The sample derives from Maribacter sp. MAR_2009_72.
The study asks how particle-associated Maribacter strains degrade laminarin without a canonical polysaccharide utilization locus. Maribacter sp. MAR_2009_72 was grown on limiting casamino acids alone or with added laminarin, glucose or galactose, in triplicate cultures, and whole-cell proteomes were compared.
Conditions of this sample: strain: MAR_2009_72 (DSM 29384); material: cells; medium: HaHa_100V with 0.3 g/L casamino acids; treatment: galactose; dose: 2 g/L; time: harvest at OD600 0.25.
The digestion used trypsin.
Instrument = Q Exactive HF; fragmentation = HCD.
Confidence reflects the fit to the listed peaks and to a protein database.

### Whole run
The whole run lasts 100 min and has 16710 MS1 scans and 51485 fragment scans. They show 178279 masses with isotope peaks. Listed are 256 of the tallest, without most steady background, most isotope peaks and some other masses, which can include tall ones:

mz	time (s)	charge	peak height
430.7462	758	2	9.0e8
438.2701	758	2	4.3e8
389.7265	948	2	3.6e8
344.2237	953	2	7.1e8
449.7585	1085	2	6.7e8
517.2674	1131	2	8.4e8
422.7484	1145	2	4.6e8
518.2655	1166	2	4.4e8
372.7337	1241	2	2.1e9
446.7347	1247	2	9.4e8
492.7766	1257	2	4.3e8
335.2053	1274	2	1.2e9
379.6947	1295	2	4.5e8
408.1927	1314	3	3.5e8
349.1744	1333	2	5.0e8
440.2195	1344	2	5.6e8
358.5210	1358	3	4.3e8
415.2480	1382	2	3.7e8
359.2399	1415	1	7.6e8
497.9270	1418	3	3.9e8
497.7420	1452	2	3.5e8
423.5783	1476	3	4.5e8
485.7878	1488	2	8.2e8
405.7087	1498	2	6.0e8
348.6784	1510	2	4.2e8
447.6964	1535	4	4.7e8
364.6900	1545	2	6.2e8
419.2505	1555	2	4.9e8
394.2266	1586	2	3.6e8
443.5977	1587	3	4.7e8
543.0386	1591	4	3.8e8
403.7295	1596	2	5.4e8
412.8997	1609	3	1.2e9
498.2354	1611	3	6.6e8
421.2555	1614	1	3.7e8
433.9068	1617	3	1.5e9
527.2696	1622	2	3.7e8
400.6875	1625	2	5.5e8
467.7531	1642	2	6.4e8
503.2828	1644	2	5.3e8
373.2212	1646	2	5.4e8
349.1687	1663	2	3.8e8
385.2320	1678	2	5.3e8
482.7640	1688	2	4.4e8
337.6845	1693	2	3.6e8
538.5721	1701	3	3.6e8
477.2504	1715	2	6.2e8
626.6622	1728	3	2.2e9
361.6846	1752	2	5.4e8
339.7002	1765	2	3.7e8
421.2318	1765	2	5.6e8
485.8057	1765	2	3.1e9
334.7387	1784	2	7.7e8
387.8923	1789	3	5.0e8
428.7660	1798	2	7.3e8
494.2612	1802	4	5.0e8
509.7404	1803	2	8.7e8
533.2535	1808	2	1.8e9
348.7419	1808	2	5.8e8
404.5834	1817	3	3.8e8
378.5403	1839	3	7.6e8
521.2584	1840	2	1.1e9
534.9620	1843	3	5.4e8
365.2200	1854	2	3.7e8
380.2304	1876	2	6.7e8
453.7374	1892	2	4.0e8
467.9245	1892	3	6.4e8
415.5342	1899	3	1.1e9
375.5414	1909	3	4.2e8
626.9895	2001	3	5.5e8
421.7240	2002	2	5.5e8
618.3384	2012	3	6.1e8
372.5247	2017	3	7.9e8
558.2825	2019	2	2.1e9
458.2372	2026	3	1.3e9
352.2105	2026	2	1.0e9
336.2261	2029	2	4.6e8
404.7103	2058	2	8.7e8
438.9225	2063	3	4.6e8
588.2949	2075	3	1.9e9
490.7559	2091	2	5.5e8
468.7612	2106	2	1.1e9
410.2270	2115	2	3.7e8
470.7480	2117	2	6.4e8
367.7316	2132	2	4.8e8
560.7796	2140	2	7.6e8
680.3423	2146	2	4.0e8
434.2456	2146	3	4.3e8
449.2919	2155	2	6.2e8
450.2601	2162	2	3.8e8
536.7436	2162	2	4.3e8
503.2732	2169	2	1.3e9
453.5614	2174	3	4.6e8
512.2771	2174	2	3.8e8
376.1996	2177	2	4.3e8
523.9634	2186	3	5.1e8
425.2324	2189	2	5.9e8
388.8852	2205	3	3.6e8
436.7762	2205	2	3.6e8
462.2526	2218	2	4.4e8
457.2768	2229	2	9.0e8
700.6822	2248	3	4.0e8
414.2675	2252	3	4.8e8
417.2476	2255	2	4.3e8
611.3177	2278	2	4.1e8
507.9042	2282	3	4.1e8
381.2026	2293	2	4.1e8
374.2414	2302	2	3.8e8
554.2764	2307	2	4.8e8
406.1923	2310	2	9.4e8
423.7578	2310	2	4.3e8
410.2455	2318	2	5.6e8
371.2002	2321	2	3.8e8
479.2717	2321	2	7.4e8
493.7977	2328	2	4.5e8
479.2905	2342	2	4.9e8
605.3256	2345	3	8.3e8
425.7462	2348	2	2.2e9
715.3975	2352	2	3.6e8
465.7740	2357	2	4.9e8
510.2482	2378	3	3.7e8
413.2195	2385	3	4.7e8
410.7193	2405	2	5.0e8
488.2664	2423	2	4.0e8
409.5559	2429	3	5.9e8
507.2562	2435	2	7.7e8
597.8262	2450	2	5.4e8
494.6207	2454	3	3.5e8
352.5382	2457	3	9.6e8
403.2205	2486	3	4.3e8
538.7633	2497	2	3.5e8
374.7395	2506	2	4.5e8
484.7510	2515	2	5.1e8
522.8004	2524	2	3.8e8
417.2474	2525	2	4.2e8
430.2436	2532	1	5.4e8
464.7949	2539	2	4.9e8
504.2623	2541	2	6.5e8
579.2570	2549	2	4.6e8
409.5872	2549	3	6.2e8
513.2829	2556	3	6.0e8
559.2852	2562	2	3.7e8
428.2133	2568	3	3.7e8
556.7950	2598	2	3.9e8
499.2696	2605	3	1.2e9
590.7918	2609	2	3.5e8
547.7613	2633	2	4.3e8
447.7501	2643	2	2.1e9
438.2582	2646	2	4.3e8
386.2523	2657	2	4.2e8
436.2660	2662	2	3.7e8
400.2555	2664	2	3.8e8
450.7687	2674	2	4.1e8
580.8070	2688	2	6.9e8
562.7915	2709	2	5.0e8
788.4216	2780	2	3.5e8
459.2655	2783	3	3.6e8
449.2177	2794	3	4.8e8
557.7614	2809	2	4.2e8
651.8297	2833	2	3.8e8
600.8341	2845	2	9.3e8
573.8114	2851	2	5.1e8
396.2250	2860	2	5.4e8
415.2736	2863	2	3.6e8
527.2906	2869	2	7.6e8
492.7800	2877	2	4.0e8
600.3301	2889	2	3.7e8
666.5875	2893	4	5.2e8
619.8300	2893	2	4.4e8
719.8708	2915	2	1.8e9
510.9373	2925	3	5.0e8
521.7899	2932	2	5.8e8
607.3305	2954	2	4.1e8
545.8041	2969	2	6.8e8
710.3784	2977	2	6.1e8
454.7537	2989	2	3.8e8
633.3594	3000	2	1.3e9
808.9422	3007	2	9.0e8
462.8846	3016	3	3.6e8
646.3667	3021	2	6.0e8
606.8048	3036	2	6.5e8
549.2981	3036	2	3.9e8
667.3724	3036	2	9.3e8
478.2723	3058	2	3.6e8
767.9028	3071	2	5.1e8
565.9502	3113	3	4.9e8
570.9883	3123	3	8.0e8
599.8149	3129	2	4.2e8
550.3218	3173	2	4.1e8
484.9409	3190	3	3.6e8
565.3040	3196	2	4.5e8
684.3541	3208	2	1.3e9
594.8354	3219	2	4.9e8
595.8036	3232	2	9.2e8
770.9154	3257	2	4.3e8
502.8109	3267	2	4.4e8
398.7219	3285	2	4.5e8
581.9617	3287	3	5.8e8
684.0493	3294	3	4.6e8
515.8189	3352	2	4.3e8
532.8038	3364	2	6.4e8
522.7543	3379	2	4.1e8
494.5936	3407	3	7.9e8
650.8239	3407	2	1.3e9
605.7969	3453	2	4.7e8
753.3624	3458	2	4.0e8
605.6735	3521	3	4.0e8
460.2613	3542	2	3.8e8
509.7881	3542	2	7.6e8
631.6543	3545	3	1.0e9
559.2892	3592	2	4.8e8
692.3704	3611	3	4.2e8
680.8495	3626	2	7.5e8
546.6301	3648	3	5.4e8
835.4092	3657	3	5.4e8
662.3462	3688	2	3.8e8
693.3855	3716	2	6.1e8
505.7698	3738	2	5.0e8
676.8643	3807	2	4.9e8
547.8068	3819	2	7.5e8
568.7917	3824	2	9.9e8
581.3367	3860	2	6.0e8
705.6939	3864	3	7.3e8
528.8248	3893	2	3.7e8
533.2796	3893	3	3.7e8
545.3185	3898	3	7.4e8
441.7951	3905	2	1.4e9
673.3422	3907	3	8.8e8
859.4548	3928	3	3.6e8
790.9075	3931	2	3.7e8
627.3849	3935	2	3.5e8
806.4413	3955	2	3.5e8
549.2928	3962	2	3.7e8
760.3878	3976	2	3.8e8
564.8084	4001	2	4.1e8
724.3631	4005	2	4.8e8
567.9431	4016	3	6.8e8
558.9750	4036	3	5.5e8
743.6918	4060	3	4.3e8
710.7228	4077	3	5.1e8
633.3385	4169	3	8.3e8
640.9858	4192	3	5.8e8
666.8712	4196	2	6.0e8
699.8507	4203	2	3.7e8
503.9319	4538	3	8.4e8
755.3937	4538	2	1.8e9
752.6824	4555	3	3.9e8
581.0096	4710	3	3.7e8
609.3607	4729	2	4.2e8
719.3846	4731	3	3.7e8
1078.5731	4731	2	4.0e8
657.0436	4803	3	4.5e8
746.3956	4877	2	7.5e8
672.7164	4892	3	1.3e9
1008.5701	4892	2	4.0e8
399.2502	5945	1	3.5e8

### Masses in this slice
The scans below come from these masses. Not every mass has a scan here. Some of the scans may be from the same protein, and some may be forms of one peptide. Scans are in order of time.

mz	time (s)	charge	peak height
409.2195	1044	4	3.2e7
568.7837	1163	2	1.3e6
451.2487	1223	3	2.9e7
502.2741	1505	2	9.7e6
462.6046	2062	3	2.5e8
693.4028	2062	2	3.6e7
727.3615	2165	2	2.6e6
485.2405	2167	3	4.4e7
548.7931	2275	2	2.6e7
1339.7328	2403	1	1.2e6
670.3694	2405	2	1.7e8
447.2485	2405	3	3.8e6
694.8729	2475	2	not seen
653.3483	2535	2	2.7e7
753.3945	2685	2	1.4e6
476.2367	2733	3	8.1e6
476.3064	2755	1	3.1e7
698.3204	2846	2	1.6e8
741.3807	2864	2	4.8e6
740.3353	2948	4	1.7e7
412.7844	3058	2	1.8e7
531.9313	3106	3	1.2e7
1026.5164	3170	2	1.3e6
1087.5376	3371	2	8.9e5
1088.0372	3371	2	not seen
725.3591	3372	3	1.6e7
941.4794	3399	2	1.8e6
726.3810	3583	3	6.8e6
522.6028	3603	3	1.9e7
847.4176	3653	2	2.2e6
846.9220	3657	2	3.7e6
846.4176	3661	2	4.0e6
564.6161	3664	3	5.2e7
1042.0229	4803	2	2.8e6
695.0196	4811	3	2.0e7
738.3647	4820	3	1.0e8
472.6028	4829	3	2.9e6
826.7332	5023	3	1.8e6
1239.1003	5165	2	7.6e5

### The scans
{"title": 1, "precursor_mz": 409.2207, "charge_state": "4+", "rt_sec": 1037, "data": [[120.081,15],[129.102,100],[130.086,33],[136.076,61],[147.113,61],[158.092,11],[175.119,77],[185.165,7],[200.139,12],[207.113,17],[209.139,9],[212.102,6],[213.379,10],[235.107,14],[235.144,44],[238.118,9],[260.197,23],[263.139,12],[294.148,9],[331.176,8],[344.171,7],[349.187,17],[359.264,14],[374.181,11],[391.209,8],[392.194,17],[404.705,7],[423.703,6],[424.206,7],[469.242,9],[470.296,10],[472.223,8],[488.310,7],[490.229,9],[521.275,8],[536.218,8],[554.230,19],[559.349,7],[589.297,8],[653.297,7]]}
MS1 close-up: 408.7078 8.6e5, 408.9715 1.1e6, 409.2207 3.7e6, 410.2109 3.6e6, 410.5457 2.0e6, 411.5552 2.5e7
What each peak is: 147.11 = y1 +K | 260.20 = y2 +I | 359.26 = y3 +V | 488.31 = y4 +E | 559.35 = y5 +A | 521.28 = y13^3+ | 391.21 = y13^4+ | 200.14 = b2 +AK | 129.10 = y1-H2O | 130.09 = y1-NH3 | 470.30 = y4-H2O | 423.70 = b7-NH3^2+ | 472.22 = b8-NH3^2+ | 469.24 = int KENP | 136.08 = immonium Y | 424.21 = b7-NH3^2+ M+1
Putative peptide: AKYEKENPNAEVIK isolated at M+1
Confidence in the match: probable
Also possible: n/a

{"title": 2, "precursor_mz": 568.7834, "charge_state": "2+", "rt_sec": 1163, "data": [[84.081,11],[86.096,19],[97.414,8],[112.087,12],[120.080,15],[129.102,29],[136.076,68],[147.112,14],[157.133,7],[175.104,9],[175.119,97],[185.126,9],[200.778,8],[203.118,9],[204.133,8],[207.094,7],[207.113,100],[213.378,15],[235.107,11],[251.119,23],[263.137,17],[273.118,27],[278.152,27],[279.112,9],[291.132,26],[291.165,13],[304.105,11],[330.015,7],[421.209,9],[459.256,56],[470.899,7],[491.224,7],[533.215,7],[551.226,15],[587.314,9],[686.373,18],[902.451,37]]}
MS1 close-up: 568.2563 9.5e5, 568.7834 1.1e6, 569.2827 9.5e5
What each peak is: no assignments
Putative peptide: no confident match

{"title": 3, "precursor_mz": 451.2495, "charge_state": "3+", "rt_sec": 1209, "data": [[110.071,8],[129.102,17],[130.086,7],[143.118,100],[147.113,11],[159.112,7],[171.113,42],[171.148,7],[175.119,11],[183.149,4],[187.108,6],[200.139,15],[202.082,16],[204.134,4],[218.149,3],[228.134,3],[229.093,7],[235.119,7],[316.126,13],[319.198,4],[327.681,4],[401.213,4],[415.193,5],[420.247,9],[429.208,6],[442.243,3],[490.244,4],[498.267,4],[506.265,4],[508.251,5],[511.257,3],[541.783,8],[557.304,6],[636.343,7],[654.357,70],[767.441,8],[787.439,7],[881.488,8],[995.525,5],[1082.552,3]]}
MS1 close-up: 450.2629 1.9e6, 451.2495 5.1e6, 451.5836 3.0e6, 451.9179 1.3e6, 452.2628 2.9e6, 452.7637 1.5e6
What each peak is: no assignments
Putative peptide: no peptide assigned

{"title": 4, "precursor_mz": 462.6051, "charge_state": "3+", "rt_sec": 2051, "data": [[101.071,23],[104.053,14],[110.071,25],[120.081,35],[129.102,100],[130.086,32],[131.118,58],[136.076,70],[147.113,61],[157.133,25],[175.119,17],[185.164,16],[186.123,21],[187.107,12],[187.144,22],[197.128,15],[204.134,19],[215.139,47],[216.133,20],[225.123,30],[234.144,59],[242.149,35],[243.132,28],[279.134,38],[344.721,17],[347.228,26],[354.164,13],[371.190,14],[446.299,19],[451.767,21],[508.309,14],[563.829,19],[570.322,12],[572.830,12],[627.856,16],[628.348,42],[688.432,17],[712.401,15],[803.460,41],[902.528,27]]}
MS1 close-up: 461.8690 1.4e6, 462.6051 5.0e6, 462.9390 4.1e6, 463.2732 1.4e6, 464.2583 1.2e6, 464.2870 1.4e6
What each peak is: 147.11 = y1 +K | 234.14 = y2 +S | 347.23 = y3 +I | 446.30 = y4 +V | 688.43 = y6 +NK | 344.72 = y6^2+ | 803.46 = y7 +D | 902.53 = y8 +V | 451.77 = y8^2+ | 508.31 = y9^2+ +L | 572.83 = y10^2+ +E | 242.15 = b2 +LQ | 371.19 = b3 +E | 129.10 = y1-H2O | 130.09 = y1-NH3 | 216.13 = y2-H2O | 215.14 = y4-NH3^2+ | 563.83 = y10-H2O^2+ | 627.86 = y11-H2O^2+ | 628.35 = y11-NH3^2+ | 225.12 = b2-NH3 | 354.16 = b3-NH3 | 243.13 = int EL | 101.07 = immonium Q
Putative peptide: LQELVDNKVISK
Confidence in the match: confident
Also possible: n/a

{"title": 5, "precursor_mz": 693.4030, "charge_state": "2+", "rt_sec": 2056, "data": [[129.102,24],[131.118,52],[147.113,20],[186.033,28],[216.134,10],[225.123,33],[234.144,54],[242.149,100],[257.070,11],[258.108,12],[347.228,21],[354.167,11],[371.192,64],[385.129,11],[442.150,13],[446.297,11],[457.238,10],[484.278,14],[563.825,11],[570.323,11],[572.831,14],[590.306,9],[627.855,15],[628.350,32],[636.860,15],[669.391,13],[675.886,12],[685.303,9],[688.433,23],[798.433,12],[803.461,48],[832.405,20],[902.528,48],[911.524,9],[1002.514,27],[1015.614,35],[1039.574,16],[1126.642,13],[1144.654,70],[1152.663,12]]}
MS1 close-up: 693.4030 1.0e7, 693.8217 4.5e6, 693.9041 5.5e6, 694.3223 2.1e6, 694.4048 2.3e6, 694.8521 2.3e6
The same neutral mass as scan 4, in a different charge state and at about the same time. The peaks in common include that scan's y1, y2, y3, y4, y6, y7, y8 and y10^2+.
What each peak is: 147.11 = y1 +K | 234.14 = y2 +S | 347.23 = y3 +I | 446.30 = y4 +V | 688.43 = y6 +NK | 803.46 = y7 +D | 902.53 = y8 +V | 1015.61 = y9 +L | 1144.65 = y10 +E | 572.83 = y10^2+ | 636.86 = y11^2+ +Q | 242.15 = b2 +LQ | 371.19 = b3 +E | 484.28 = b4 +L | 1039.57 = b9 | 1152.66 = b10 +I | 129.10 = y1-H2O | 216.13 = y2-H2O | 1126.64 = y10-H2O | 563.83 = y10-H2O^2+ | 627.86 = y11-H2O^2+ | 628.35 = y11-NH3^2+ | 225.12 = b2-NH3 | 354.17 = b3-NH3 | 258.11 = int QE | 457.24 = int VDNK
Putative peptide: LQELVDNKVISK
Confidence in the match: confident
Also possible: n/a

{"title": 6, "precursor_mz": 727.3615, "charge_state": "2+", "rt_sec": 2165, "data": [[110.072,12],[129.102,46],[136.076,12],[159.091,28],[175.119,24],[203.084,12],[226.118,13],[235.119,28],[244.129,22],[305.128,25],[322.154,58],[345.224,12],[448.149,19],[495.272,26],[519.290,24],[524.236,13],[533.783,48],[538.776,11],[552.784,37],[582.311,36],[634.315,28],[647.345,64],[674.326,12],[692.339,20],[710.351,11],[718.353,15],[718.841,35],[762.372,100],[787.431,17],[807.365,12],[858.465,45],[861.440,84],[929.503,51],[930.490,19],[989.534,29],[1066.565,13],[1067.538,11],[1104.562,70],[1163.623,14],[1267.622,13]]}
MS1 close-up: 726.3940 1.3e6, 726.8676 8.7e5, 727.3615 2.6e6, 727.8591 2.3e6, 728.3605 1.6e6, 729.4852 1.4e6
What each peak is: 175.12 = y1 +R | 519.29 = y5 | 647.35 = y6 +Q | 762.37 = y7 +D | 861.44 = y8 +V | 989.53 = y9 +K | 495.27 = y9^2+ | 1104.56 = y10 +D | 552.78 = y10^2+ | 1267.62 = y11 +Y | 634.32 = y11^2+ | 692.34 = b5 | 807.37 = b6 +D | 674.33 = b5-H2O | 322.15 = a2 | 718.35 = precursor-H2O^2+ | 718.84 = precursor-NH3^2+ | 244.13 = int DK | 136.08 = immonium Y | 159.09 = immonium W
Putative peptide: WYDKVDQGSLSR
Confidence in the match: probable
Also possible: n/a

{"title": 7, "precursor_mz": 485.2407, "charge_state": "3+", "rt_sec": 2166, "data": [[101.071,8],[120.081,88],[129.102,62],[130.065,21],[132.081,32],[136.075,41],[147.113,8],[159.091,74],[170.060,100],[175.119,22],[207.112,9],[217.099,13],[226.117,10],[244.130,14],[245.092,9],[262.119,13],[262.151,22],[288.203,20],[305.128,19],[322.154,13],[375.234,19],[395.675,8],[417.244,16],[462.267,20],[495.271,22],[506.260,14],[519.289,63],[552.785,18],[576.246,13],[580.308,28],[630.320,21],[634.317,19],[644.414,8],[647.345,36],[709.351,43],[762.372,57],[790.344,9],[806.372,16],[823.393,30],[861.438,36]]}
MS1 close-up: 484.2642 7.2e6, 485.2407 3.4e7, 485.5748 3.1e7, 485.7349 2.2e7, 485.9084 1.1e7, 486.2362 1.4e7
Same neutral mass as scan 6, in a different charge state and at about the same time. The peaks in common include that scan's y1, y5, y6, y7, y8, y9^2+, y10^2+ and y11^2+.
What each peak is: 175.12 = y1 +R | 262.15 = y2 +S | 375.23 = y3 +L | 462.27 = y4 +S | 519.29 = y5 +G | 647.35 = y6 +Q | 762.37 = y7 +D | 861.44 = y8 +V | 495.27 = y9^2+ +K | 552.79 = y10^2+ +D | 634.32 = y11^2+ +Y | 630.32 = y6-NH3 | 576.25 = b4-NH3 | 790.34 = b6-NH3 | 395.68 = b6-NH3^2+ | 322.15 = a2 | 244.13 = int DK | 506.26 = int YDKV | 101.07 = immonium Q | 136.08 = immonium Y | 159.09 = immonium W
Putative peptide: WYDKVDQGSLSR
Confidence in the match: confident
Also possible: n/a

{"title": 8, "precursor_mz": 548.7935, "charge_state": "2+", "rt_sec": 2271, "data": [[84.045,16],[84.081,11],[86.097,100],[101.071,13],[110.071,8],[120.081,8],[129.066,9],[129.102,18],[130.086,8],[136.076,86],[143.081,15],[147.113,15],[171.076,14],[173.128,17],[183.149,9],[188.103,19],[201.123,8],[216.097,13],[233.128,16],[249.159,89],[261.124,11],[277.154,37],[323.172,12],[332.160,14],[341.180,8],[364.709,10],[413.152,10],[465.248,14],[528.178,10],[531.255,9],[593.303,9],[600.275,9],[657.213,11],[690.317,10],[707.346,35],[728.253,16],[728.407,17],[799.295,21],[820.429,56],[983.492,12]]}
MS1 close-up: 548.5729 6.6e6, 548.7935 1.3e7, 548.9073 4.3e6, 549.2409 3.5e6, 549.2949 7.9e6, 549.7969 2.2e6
What each peak is: 147.11 = y1 +K | 465.25 = y4 +GNF | 233.13 = y4^2+ | 593.30 = y5 +Q | 707.35 = y6 +N | 820.43 = y7 +L | 983.49 = y8 +Y | 277.15 = b2 +LY | 129.10 = y1-H2O | 130.09 = y1-NH3 | 690.32 = y6-NH3 | 249.16 = a2 | 84.05 = immonium Q-NH3 | 84.08 = immonium K-NH3 | 86.10 = immonium L/I | 101.07 = immonium Q | 120.08 = immonium F | 136.08 = immonium Y
Putative peptide: LYLNQGNFK
Confidence in the match: confident
Also possible: n/a

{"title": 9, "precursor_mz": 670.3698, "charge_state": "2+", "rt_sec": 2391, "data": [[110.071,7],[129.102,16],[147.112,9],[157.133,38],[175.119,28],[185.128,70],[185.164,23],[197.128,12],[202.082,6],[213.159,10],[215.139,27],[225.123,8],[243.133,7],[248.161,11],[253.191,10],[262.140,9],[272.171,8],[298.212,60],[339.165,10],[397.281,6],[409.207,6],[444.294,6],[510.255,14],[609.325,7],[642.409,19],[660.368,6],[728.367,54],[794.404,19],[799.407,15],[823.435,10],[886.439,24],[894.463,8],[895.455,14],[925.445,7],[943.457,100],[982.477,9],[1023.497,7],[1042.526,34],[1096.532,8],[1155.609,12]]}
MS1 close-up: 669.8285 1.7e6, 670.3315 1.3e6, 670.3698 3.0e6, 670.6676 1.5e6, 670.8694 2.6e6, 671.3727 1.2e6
What each peak is: 175.12 = y1 +R | 728.37 = y6 | 799.41 = y7 +A | 886.44 = y8 +S | 943.46 = y9 +G | 1042.53 = y10 +V | 1155.61 = y11 +L | 185.13 = b2 +AI | 298.21 = b3 +L | 397.28 = b4 +V | 925.45 = y9-H2O | 157.13 = a2 | 185.16 = int LV-CO | 213.16 = int LV
Putative peptide: AILVGSAPNNLDR
Confidence in the match: confident
Also possible: n/a

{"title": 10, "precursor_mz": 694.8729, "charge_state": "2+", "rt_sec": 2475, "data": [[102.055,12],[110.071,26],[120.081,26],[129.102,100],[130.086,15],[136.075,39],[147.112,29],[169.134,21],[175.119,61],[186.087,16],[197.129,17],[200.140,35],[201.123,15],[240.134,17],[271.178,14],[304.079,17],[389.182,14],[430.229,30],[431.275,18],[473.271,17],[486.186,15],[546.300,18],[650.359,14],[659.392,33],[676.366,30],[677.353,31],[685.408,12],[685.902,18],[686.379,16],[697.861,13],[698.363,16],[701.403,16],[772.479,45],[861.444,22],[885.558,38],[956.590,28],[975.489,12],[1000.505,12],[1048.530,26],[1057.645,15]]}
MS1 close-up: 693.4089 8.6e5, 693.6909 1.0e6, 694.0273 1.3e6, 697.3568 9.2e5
What each peak is: 175.12 = y1 +R | 431.28 = y3 +QK | 546.30 = y4 +D | 659.39 = y5 +L | 772.48 = y6 +L | 885.56 = y7 +L | 956.59 = y8 +A | 1057.65 = y9 +T | 486.19 = b5-H2O | 102.06 = immonium E
Putative peptide: DSETALLLDQKR
Confidence in the match: confident
Also possible: n/a

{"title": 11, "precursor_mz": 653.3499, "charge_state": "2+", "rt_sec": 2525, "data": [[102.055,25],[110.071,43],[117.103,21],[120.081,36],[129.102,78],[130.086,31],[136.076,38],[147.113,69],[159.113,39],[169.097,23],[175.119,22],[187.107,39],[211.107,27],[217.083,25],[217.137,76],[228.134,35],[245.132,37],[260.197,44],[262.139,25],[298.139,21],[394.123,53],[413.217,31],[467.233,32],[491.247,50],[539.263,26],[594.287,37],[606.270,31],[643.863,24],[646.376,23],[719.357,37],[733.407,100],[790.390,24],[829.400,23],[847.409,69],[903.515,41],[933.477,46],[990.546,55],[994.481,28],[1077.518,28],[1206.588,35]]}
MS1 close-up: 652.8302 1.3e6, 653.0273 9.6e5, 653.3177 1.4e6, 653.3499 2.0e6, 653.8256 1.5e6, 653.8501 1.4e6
What each peak is: 147.11 = y1 +K | 260.20 = y2 +I | 646.38 = y6 | 733.41 = y7 +S | 903.52 = y9 +GI | 990.55 = y10 +S | 187.11 = b2 +VS | 129.10 = y1-H2O | 130.09 = y1-NH3 | 169.10 = b2-H2O | 298.14 = b3-H2O | 159.11 = a2 | 102.06 = immonium E
Putative peptide: VSESGISSIDAIK
Confidence in the match: confident
Also possible: n/a

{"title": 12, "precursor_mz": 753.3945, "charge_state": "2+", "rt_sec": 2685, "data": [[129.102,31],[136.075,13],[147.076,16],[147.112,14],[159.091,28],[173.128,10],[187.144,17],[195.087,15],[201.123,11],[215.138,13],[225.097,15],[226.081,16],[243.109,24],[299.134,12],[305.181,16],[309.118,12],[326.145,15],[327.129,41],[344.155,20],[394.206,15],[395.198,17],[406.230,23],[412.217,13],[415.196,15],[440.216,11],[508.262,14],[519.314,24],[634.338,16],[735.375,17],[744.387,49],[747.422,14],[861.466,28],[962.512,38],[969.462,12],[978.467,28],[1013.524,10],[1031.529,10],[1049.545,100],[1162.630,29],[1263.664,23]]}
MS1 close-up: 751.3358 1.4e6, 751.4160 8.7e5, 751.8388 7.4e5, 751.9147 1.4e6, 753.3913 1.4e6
What each peak is: 147.11 = y1 +K | 305.18 = y3 +GT | 406.23 = y4 +T | 519.31 = y5 +L | 634.34 = y6 +D | 747.42 = y7 +L | 861.47 = y8 +N | 962.51 = y9 +T | 1049.55 = y10 +S | 1162.63 = y11 +L | 1263.66 = y12 +T | 243.11 = b2 +QN | 344.16 = b3 +T | 129.10 = y1-H2O | 1031.53 = y10-H2O | 225.10 = b2-H2O | 226.08 = b2-NH3 | 326.15 = b3-H2O | 327.13 = b3-NH3 | 440.22 = b4-NH3 | 969.46 = b9-H2O | 744.39 = precursor-H2O^2+ | 173.13 = int LS-CO | 187.14 = int TL-CO | 201.12 = int LS | 215.14 = int TL
Putative peptide: QNTLSTNLDLTGTK
Confidence in the match: confident
Also possible: n/a

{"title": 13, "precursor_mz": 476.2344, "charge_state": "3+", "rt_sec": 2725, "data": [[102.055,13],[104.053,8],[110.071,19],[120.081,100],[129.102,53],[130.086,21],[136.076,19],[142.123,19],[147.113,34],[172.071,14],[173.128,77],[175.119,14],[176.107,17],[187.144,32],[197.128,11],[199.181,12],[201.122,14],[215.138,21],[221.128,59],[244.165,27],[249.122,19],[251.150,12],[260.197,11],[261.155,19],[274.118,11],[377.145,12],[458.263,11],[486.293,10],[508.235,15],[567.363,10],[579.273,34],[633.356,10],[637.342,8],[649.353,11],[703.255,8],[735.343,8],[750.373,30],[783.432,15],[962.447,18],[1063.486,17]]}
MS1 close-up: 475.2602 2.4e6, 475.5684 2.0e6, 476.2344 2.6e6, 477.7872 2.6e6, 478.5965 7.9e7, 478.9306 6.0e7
What each peak is: 175.12 = y1 +R | 508.24 = y4 +MAM | 579.27 = y5 +A | 251.15 = b2 +HL | 735.34 = b7 | 104.05 = immonium M | 110.07 = immonium H
Putative peptide: HLPDGNTLAMAMR
Confidence in the match: probable
Also possible: n/a

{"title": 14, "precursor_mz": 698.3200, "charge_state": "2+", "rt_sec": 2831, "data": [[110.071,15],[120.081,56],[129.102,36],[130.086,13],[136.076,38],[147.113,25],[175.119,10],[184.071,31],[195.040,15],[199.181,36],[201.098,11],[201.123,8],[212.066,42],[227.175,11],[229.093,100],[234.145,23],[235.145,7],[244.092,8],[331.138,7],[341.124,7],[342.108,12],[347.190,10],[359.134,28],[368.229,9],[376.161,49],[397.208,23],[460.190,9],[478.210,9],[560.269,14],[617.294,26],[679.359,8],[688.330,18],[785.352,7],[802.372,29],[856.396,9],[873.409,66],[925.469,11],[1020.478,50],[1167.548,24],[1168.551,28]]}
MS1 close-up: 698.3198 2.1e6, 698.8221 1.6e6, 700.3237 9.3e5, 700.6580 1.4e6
What each peak is: no assignments
Putative peptide: no reliable match

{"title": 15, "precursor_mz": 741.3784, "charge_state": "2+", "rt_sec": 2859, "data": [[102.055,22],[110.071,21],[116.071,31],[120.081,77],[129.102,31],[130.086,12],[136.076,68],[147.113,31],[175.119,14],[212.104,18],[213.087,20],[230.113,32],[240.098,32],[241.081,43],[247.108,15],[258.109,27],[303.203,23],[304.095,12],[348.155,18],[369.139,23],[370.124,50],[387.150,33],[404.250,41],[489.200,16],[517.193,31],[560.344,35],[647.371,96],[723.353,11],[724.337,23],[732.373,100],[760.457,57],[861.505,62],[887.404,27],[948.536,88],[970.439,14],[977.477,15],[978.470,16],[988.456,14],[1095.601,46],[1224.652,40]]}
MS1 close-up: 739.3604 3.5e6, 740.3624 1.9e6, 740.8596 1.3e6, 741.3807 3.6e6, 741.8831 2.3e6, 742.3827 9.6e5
What each peak is: 147.11 = y1 +K | 303.20 = y3 +GV | 404.25 = y4 +T | 560.34 = y6 +GV | 647.37 = y7 +S | 760.46 = y8 +I | 861.51 = y9 +T | 948.54 = y10 +S | 1095.60 = y11 +F | 1224.65 = y12 +E | 258.11 = b2 +QE | 387.15 = b3 +E | 129.10 = y1-H2O | 130.09 = y1-NH3 | 240.10 = b2-H2O | 241.08 = b2-NH3 | 369.14 = b3-H2O | 370.12 = b3-NH3 | 517.19 = b4-NH3 | 230.11 = a2 | 732.37 = precursor-H2O^2+ | 102.06 = immonium E | 120.08 = immonium F
Putative peptide: QEEFSTISGVTGVK
Confidence in the match: confident
Also possible: n/a

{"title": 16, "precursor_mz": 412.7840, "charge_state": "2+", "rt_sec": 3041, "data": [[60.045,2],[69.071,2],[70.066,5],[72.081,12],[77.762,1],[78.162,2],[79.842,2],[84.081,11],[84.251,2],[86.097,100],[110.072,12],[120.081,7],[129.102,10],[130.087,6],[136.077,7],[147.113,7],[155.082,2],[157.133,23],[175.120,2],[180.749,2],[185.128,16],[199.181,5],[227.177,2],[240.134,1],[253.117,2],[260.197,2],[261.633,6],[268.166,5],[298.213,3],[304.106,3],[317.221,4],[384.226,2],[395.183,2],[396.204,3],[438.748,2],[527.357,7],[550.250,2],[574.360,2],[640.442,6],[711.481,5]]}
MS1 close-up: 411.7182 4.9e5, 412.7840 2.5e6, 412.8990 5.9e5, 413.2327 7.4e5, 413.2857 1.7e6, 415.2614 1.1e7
What each peak is: 147.11 = y1 +K | 260.20 = y2 +L | 317.22 = y3 +G | 527.36 = y5 +IP | 640.44 = y6 +I | 711.48 = y7 +A | 185.13 = b2 +IA | 298.21 = b3 +I | 129.10 = y1-H2O | 130.09 = y1-NH3 | 157.13 = a2 | 155.08 = int PG | 199.18 = int II-CO | 227.18 = int II | 268.17 = int IPG | 70.07 = immonium P | 84.08 = immonium K-NH3 | 86.10 = immonium L/I
Putative peptide: IAIIPGLK
Confidence in the match: confident
Also possible: n/a

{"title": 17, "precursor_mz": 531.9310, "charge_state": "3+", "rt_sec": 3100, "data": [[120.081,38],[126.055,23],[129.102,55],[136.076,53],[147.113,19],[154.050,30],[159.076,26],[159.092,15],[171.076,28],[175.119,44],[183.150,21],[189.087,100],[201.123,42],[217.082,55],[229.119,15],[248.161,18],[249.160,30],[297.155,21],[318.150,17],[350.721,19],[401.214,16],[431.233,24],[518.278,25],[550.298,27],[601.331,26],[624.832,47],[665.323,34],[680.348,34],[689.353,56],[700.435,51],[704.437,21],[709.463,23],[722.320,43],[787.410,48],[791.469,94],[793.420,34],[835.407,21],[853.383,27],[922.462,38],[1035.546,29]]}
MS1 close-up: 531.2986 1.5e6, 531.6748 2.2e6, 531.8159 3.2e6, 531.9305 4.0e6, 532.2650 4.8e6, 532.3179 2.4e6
What each peak is: 175.12 = y1 +R | 550.30 = y4 +FLD | 665.32 = y5 +D | 793.42 = y6 +K | 922.46 = y7 +E | 1035.55 = y8 +L | 518.28 = y8^2+ | 624.83 = y11^2+ +GGV | 689.35 = y12^2+ +E | 217.08 = b2 +SE | 680.35 = y12-H2O^2+ | 189.09 = a2 | 201.12 = int LD-CO | 229.12 = int LD | 120.08 = immonium F
Putative peptide: SEEGGVLEKDFLDR
Confidence in the match: confident
Also possible: n/a

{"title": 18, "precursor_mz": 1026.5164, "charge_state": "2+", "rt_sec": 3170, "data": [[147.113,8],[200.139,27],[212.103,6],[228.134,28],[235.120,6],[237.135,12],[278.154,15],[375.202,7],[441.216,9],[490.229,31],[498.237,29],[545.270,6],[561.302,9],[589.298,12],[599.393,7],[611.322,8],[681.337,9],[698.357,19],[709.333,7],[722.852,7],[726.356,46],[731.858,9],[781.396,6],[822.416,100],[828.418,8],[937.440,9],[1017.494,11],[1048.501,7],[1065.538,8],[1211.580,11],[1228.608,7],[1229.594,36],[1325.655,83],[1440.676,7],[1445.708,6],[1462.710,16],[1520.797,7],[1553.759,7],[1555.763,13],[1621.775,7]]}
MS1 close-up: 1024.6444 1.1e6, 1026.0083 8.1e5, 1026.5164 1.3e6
What each peak is: 147.11 = y1 +K | 278.15 = y2 +M | 441.22 = y3 +Y | 498.24 = y4 +G | 611.32 = y5 +I | 822.42 = y7 +PN | 937.44 = y8 +D | 1065.54 = y9 +K | 1228.61 = y10 +Y | 1325.66 = y11 +P | 1462.71 = y12 +H | 731.86 = y12^2+ | 781.40 = y13^2+ +V | 228.13 = b2 +NL | 375.20 = b3 +F | 490.23 = b4 +D | 589.30 = b5 +V | 726.36 = b6 +H | 1229.59 = b10 | 1553.76 = b13 +PNI | 722.85 = y12-H2O^2+ | 709.33 = b6-NH3 | 1211.58 = b10-H2O | 200.14 = a2 | 561.30 = a5 | 698.36 = a6 | 1017.49 = precursor-NH3^2+ | 212.10 = int PN | 235.12 = int HP | 237.14 = int VH | 545.27 = int PNIGY
Putative peptide: NLFDVHPYKDPNIGYMK isolated at M+1
Confidence in the match: probable
Also possible: n/a

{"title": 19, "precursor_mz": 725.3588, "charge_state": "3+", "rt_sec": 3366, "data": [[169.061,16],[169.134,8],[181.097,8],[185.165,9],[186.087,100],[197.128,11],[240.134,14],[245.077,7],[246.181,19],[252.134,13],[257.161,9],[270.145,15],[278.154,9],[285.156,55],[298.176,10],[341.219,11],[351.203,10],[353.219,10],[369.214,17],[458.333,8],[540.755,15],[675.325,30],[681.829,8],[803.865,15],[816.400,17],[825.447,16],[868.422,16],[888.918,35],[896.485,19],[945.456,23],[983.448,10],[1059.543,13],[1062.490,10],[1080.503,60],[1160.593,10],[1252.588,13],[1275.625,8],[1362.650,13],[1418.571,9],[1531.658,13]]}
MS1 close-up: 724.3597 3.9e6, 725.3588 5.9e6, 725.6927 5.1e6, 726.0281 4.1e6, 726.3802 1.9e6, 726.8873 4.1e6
What each peak is: 246.18 = y2 +VK | 458.33 = y4 +VI | 825.45 = y7 +HDD | 896.49 = y8 +A | 1059.54 = y9 +Y | 1160.59 = y10 +T | 1275.63 = y11 +D | 1362.65 = y12 +S | 681.83 = y12^2+ | 803.87 = y14^2+ +DE | 888.92 = y16^2+ +GL | 945.46 = y17^2+ +L | 186.09 = b2 +AN | 285.16 = b3 +V | 169.06 = b2-NH3 | 257.16 = a3 | 245.08 = int DE
Putative peptide: ANVLGLDESDTYAHDDVIVK
Confidence in the match: confident
Also possible: n/a

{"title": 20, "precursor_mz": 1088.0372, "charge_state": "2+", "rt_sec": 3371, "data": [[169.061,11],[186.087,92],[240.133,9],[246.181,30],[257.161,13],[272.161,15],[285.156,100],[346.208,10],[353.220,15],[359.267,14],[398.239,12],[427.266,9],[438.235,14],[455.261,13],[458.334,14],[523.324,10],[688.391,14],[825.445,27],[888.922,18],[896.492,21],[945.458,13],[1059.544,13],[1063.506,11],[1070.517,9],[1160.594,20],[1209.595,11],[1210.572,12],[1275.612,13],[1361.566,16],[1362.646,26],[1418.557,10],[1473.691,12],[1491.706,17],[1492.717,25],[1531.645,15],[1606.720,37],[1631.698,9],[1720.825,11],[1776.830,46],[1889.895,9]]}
What each peak is: 246.18 = y2 +VK | 359.27 = y3 +I | 458.33 = y4 +V | 688.39 = y6 +DD | 825.45 = y7 +H | 896.49 = y8 +A | 1059.54 = y9 +Y | 1160.59 = y10 +T | 1275.61 = y11 +D | 1362.65 = y12 +S | 1491.71 = y13 +E | 1606.72 = y14 +D | 1776.83 = y16 +GL | 888.92 = y16^2+ | 1889.90 = y17 +L | 945.46 = y17^2+ | 186.09 = b2 +AN | 285.16 = b3 +V | 398.24 = b4 +L | 455.26 = b5 +G | 1473.69 = y13-H2O | 169.06 = b2-NH3 | 438.24 = b5-NH3 | 257.16 = a3 | 427.27 = a5 | 1492.72 = y13 M+1
Putative peptide: ANVLGLDESDTYAHDDVIVK isolated at M+1
Confidence in the match: confident
Also possible: n/a

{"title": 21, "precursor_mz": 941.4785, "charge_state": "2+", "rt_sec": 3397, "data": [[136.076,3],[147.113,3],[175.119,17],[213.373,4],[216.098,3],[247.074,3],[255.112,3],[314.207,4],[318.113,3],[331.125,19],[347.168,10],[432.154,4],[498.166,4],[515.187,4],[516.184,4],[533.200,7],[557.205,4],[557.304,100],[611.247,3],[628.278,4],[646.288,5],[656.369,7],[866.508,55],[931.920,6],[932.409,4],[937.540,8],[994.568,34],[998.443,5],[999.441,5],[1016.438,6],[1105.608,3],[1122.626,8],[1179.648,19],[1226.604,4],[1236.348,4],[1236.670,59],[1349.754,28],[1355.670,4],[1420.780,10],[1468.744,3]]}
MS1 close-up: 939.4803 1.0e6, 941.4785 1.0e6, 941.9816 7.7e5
What each peak is: 175.12 = y1 +R | 347.17 = y3 +GD | 557.30 = y5 +PI | 656.37 = y6 +V | 866.51 = y8 +PL | 937.54 = y9 +A | 994.57 = y10 +G | 1122.63 = y11 +Q | 1179.65 = y12 +G | 1236.67 = y13 +G | 1349.75 = y14 +L | 1420.78 = y15 +A | 216.10 = b2 +TN | 331.13 = b3 +D | 533.20 = b5 +MA | 646.29 = b6 +L | 1016.44 = b11 | 1105.61 = y11-NH3 | 515.19 = b5-H2O | 628.28 = b6-H2O | 998.44 = b11-H2O | 247.07 = int DM | 318.11 = int DMA | 432.15 = int NDMA | 999.44 = b11-H2O M+1
Putative peptide: TNDMALGGQGAPLVPIGDR
Confidence in the match: confident
Also possible: n/a

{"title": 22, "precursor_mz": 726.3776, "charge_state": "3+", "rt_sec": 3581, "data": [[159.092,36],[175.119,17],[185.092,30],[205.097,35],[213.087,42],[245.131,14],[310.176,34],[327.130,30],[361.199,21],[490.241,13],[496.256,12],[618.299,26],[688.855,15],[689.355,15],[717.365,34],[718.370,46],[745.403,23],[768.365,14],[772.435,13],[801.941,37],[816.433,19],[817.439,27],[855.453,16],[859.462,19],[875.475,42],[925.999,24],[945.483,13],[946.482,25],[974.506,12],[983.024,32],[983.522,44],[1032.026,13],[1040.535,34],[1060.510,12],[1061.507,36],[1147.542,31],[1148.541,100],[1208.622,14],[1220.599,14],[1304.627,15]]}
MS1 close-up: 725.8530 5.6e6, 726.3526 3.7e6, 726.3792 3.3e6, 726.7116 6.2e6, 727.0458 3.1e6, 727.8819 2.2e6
What each peak is: 310.18 = y2 +YK | 496.26 = y3 +W | 768.37 = y6 +GTN | 1220.60 = y10 | 688.86 = y11^2+ +R | 745.40 = y12^2+ +I | 801.94 = y13^2+ +L | 875.48 = y14^2+ +F | 926.00 = y15^2+ +T | 983.02 = y16^2+ +N | 1040.54 = y17^2+ +D | 213.09 = b2 +PD | 327.13 = b3 +N | 974.51 = y16-NH3^2+ | 1032.03 = y17-NH3^2+ | 185.09 = a2 | 159.09 = immonium W | 689.36 = y11^2+ M+1 | 983.52 = y16^2+ M+1
Putative peptide: PDNTFLIRPNLQGTNWYK
Confidence in the match: confident
Also possible: n/a

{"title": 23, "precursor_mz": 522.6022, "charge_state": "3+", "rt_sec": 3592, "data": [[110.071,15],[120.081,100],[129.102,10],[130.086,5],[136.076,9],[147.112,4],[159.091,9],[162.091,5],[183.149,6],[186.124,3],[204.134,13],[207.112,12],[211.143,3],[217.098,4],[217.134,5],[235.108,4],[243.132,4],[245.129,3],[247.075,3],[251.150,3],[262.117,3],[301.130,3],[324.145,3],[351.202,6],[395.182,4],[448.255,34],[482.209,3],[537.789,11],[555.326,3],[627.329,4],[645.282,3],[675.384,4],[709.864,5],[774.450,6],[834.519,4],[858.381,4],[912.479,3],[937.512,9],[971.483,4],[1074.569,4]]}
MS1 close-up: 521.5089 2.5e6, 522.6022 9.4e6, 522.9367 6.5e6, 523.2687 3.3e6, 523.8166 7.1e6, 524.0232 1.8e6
What each peak is: 147.11 = y1 +K | 204.13 = y2 +G | 351.20 = y3 +F | 448.26 = y4 +P | 675.38 = y6 +NI | 774.45 = y7 +V | 937.51 = y8 +Y | 1074.57 = y9 +H | 537.79 = y9^2+ | 709.86 = y12^2+ +SAW | 235.11 = b2 +FS | 129.10 = y1-H2O | 130.09 = y1-NH3 | 186.12 = y2-H2O | 217.10 = b2-H2O | 207.11 = a2 | 183.15 = int IP-CO | 211.14 = int IP | 217.13 = int PF-CO | 245.13 = int PF | 301.13 = int HY | 324.15 = int WH | 395.18 = int AWH | 110.07 = immonium H | 120.08 = immonium F | 136.08 = immonium Y | 159.09 = immonium W
Putative peptide: FSAWHYVNIPFGK
Confidence in the match: confident
Also possible: n/a
From: S1/P1 Nuclease (SAMN05192545_0539, A0ABY0U2U2, Maribacter dokdonensis)

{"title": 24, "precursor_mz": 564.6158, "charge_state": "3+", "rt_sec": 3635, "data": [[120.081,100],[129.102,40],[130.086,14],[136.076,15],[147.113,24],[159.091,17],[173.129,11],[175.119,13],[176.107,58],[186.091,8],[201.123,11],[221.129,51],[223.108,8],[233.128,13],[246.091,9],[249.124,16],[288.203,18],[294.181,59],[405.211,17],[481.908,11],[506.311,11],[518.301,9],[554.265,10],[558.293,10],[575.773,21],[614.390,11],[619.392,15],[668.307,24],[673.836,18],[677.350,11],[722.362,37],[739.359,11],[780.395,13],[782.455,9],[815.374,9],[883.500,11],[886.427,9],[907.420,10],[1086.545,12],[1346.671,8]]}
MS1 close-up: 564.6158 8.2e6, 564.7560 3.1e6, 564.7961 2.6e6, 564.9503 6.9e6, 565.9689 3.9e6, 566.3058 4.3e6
What each peak is: 147.11 = y1 +K | 294.18 = y2 +F | 739.36 = y6 | 886.43 = y7 +F | 1086.55 = y9 +SL | 1346.67 = y11 +PY | 673.84 = y11^2+ | 722.36 = y12^2+ +P | 481.91 = y12^3+ | 249.12 = b2 +FT | 129.10 = y1-H2O | 130.09 = y1-NH3 | 221.13 = a2 | 173.13 = int SL-CO | 201.12 = int SL | 558.29 = int PPYSL | 120.08 = immonium F | 136.08 = immonium Y
Putative peptide: FTPPYSLFSDKDFK
Confidence in the match: confident
Also possible: n/a

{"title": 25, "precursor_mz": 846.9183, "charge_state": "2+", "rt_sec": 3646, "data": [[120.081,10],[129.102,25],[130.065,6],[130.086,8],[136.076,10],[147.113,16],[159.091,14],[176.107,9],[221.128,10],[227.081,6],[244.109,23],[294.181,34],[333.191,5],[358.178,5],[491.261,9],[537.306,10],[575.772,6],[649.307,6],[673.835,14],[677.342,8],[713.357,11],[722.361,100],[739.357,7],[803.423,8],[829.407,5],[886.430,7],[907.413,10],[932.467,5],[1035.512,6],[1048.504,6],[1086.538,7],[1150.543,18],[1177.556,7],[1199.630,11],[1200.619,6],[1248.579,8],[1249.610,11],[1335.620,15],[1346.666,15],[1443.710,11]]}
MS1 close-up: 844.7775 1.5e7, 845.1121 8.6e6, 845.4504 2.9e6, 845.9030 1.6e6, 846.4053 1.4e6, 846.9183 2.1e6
What each peak is: 147.11 = y1 +K | 294.18 = y2 +F | 537.31 = y4 +KD | 739.36 = y6 +SD | 886.43 = y7 +F | 1086.54 = y9 +SL | 1249.61 = y10 +Y | 1346.67 = y11 +P | 673.84 = y11^2+ | 1443.71 = y12 +P | 722.36 = y12^2+ | 129.10 = y1-H2O | 130.09 = y1-NH3 | 713.36 = y12-H2O^2+ | 221.13 = a2 | 358.18 = int PPY | 120.08 = immonium F | 136.08 = immonium Y
Putative peptide: FTPPYSLFSDKDFK isolated at M+1
Confidence in the match: confident
Also possible: n/a

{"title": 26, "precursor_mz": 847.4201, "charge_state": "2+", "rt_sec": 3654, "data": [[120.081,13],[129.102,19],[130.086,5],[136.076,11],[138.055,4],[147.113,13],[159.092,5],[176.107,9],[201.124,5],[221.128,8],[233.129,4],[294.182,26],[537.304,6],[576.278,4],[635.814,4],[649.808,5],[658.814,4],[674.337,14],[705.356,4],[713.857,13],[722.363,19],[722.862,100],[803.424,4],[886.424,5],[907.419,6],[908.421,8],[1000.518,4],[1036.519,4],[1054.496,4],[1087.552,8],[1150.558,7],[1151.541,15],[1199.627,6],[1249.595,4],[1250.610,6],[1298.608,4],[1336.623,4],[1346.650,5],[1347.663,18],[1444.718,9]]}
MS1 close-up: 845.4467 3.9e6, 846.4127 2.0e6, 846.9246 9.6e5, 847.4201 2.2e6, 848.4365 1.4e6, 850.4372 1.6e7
What each peak is: 147.11 = y1 +K | 294.18 = y2 +F | 537.30 = y4 +KD | 886.42 = y7 +FSD | 1346.65 = y11 | 722.36 = y12^2+ +P | 129.10 = y1-H2O | 130.09 = y1-NH3 | 221.13 = a2 | 705.36 = int PPYSLF | 120.08 = immonium F | 136.08 = immonium Y | 722.86 = y12^2+ M+1 | 1347.66 = y11 M+1
Putative peptide: FTPPYSLFSDKDFK isolated at M+2
Confidence in the match: confident
Also possible: n/a

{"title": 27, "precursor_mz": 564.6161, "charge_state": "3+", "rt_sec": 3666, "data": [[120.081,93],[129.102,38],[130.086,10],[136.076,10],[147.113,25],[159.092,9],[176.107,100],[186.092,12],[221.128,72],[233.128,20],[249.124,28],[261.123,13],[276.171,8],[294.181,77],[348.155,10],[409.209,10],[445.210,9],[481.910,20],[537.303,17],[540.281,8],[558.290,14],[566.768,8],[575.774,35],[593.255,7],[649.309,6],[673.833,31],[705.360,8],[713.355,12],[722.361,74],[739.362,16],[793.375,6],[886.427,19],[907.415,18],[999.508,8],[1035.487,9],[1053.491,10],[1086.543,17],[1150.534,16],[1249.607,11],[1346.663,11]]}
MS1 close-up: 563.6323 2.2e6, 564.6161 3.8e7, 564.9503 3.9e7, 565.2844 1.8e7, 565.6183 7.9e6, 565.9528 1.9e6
Same precursor as scan 24. Shared peaks include that scan's y2, y6, y7, y9, y11, y11^2+, y12^2+ and y12^3+.
What each peak is: 147.11 = y1 +K | 294.18 = y2 +F | 409.21 = y3 +D | 537.30 = y4 +K | 739.36 = y6 +SD | 886.43 = y7 +F | 999.51 = y8 +L | 1086.54 = y9 +S | 1249.61 = y10 +Y | 1346.66 = y11 +P | 673.83 = y11^2+ | 722.36 = y12^2+ +P | 481.91 = y12^3+ | 249.12 = b2 +FT | 129.10 = y1-H2O | 130.09 = y1-NH3 | 276.17 = y2-H2O | 713.36 = y12-H2O^2+ | 221.13 = a2 | 233.13 = int PY-CO | 261.12 = int PY | 348.16 = int PYS | 445.21 = int PPYS | 558.29 = int PPYSL | 705.36 = int PPYSLF | 120.08 = immonium F | 136.08 = immonium Y
Putative peptide: FTPPYSLFSDKDFK
Confidence in the match: confident
Also possible: n/a

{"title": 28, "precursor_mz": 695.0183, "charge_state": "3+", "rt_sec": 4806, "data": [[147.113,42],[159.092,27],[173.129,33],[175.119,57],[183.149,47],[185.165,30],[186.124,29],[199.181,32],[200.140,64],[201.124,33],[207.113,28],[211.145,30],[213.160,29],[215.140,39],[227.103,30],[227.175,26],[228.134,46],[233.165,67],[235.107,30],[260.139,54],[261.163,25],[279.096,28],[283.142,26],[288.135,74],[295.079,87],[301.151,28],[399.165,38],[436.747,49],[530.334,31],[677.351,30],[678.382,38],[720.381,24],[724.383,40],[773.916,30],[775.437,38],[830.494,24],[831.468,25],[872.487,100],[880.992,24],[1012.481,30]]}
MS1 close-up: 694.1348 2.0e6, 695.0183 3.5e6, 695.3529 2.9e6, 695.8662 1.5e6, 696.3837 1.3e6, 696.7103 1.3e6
What each peak is: 147.11 = y1 +K | 775.44 = y6 | 872.49 = y7 +P | 436.75 = y7^2+ | 261.16 = b2 +FL | 233.17 = a2 | 301.15 = int SAAA | 399.17 = int PWD | 159.09 = immonium W
Putative peptide: FLSAAAVYDGDTPWDILTK
Confidence in the match: possible
Also possible: n/a

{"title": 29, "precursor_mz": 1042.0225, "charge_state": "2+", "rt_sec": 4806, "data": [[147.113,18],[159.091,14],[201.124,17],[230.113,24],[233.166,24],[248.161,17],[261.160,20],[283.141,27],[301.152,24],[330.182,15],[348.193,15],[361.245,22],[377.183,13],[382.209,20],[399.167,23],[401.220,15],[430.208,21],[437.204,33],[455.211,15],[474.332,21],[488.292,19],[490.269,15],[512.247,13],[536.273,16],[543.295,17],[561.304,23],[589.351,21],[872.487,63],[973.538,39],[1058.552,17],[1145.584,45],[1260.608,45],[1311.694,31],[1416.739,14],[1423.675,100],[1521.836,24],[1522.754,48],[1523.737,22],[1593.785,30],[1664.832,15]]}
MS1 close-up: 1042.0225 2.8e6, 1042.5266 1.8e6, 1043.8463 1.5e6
What each peak is: 147.11 = y1 +K | 248.16 = y2 +T | 361.25 = y3 +L | 474.33 = y4 +I | 589.35 = y5 +D | 872.49 = y7 +PW | 973.54 = y8 +T | 1145.58 = y10 +GD | 1260.61 = y11 +D | 1423.68 = y12 +Y | 1522.75 = y13 +V | 1593.79 = y14 +A | 1664.83 = y15 +A | 261.16 = b2 +FL | 348.19 = b3 +S | 490.27 = b5 +AA | 561.30 = b6 +A | 536.27 = y9-NH3^2+ | 330.18 = b3-H2O | 401.22 = b4-H2O | 543.30 = b6-H2O | 233.17 = a2 | 201.12 = int LS | 230.11 = int SAA | 301.15 = int SAAA | 399.17 = int PWD | 512.25 = int PWDI | 159.09 = immonium W
Putative peptide: FLSAAAVYDGDTPWDILTK
Confidence in the match: confident
Also possible: n/a

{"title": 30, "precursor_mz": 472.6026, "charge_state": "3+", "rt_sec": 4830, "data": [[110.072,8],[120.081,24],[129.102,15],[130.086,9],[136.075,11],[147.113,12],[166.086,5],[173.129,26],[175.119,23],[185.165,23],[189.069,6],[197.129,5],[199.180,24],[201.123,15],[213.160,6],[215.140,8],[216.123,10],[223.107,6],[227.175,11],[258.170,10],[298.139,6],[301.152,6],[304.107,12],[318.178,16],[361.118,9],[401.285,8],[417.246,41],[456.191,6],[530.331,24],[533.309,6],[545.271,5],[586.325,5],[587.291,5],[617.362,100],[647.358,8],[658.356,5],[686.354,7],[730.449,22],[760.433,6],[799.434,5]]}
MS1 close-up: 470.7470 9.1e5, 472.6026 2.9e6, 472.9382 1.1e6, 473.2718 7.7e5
What each peak is: no assignments
Putative peptide: no reliable match

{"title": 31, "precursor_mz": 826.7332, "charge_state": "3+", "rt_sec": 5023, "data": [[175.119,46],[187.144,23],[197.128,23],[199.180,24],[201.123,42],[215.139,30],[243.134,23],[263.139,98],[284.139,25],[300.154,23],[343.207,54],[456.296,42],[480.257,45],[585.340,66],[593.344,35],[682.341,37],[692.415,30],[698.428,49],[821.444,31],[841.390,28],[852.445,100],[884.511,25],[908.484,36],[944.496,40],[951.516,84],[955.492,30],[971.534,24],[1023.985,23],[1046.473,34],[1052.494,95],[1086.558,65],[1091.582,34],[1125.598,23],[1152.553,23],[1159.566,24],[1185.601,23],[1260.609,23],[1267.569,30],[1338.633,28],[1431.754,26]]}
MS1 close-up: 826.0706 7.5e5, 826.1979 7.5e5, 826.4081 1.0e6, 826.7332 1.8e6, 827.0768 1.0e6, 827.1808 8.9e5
What each peak is: 175.12 = y1 +R | 343.21 = y3 +PA | 456.30 = y4 +L | 585.34 = y5 +E | 698.43 = y6 +I | 884.51 = y7 +W | 971.53 = y8 +S | 1086.56 = y9 +D
Putative peptide: WVDTVMELMDAVDSWIELPAR isolated at M+2
Confidence in the match: probable
Also possible: n/a

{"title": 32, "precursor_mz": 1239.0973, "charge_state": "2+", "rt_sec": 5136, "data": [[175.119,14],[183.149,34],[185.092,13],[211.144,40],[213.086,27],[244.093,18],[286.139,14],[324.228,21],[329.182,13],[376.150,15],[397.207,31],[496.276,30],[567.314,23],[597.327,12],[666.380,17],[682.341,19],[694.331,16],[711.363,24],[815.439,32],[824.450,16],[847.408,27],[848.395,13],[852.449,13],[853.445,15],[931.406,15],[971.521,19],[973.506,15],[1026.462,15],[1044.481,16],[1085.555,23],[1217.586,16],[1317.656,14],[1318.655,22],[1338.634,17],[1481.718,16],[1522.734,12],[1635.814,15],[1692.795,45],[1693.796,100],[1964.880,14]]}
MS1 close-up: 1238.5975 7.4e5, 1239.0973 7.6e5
What each peak is: 682.34 = y6 | 852.45 = y8 +GL | 1522.73 = y14 | 1635.81 = y15 +L | 853.45 = y8 M+1
Putative peptide: FGGGFDFILDQDNVVGLTAEFSK isolated at M+1
Confidence in the match: possible
Also possible: n/a

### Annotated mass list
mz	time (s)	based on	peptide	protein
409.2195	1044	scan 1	AKYEKENPNAEVIK isolated at M+1	-
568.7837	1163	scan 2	unlabelled	-
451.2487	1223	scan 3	unlabelled	-
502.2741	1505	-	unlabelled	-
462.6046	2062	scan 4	LQELVDNKVISK	-
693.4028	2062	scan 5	LQELVDNKVISK	-
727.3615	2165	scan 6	WYDKVDQGSLSR	-
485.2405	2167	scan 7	WYDKVDQGSLSR	-
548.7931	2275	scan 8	LYLNQGNFK	-
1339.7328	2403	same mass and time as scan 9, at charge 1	AILVGSAPNNLDR	-
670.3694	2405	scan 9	AILVGSAPNNLDR	-
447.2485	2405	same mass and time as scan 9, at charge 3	AILVGSAPNNLDR	-
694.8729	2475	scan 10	DSETALLLDQKR	-
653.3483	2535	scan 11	VSESGISSIDAIK	-
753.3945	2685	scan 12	QNTLSTNLDLTGTK	-
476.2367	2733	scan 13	HLPDGNTLAMAMR	-
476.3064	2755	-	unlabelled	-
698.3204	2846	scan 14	unlabelled	-
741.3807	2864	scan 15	QEEFSTISGVTGVK	-
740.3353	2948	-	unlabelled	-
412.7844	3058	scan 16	IAIIPGLK	-
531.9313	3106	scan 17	SEEGGVLEKDFLDR	-
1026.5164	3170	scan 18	NLFDVHPYKDPNIGYMK isolated at M+1	-
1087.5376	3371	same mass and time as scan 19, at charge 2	ANVLGLDESDTYAHDDVIVK	-
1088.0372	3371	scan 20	ANVLGLDESDTYAHDDVIVK isolated at M+1	-
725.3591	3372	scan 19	ANVLGLDESDTYAHDDVIVK	-
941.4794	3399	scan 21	TNDMALGGQGAPLVPIGDR	-
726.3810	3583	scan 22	PDNTFLIRPNLQGTNWYK	-
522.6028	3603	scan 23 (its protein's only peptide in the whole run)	FSAWHYVNIPFGK	S1/P1 Nuclease (A0ABY0U2U2) (rests on one peptide)
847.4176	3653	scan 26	FTPPYSLFSDKDFK isolated at M+2	-
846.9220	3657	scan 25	FTPPYSLFSDKDFK isolated at M+1	-
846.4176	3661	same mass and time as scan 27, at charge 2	FTPPYSLFSDKDFK	-
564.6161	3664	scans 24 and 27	FTPPYSLFSDKDFK	-
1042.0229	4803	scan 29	FLSAAAVYDGDTPWDILTK	-
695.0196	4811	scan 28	FLSAAAVYDGDTPWDILTK (uncertain)	-
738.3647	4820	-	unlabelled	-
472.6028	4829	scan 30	unlabelled	-
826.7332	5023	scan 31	WVDTVMELMDAVDSWIELPAR isolated at M+2	-
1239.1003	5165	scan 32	FGGGFDFILDQDNVVGLTAEFSK isolated at M+1 (uncertain)	-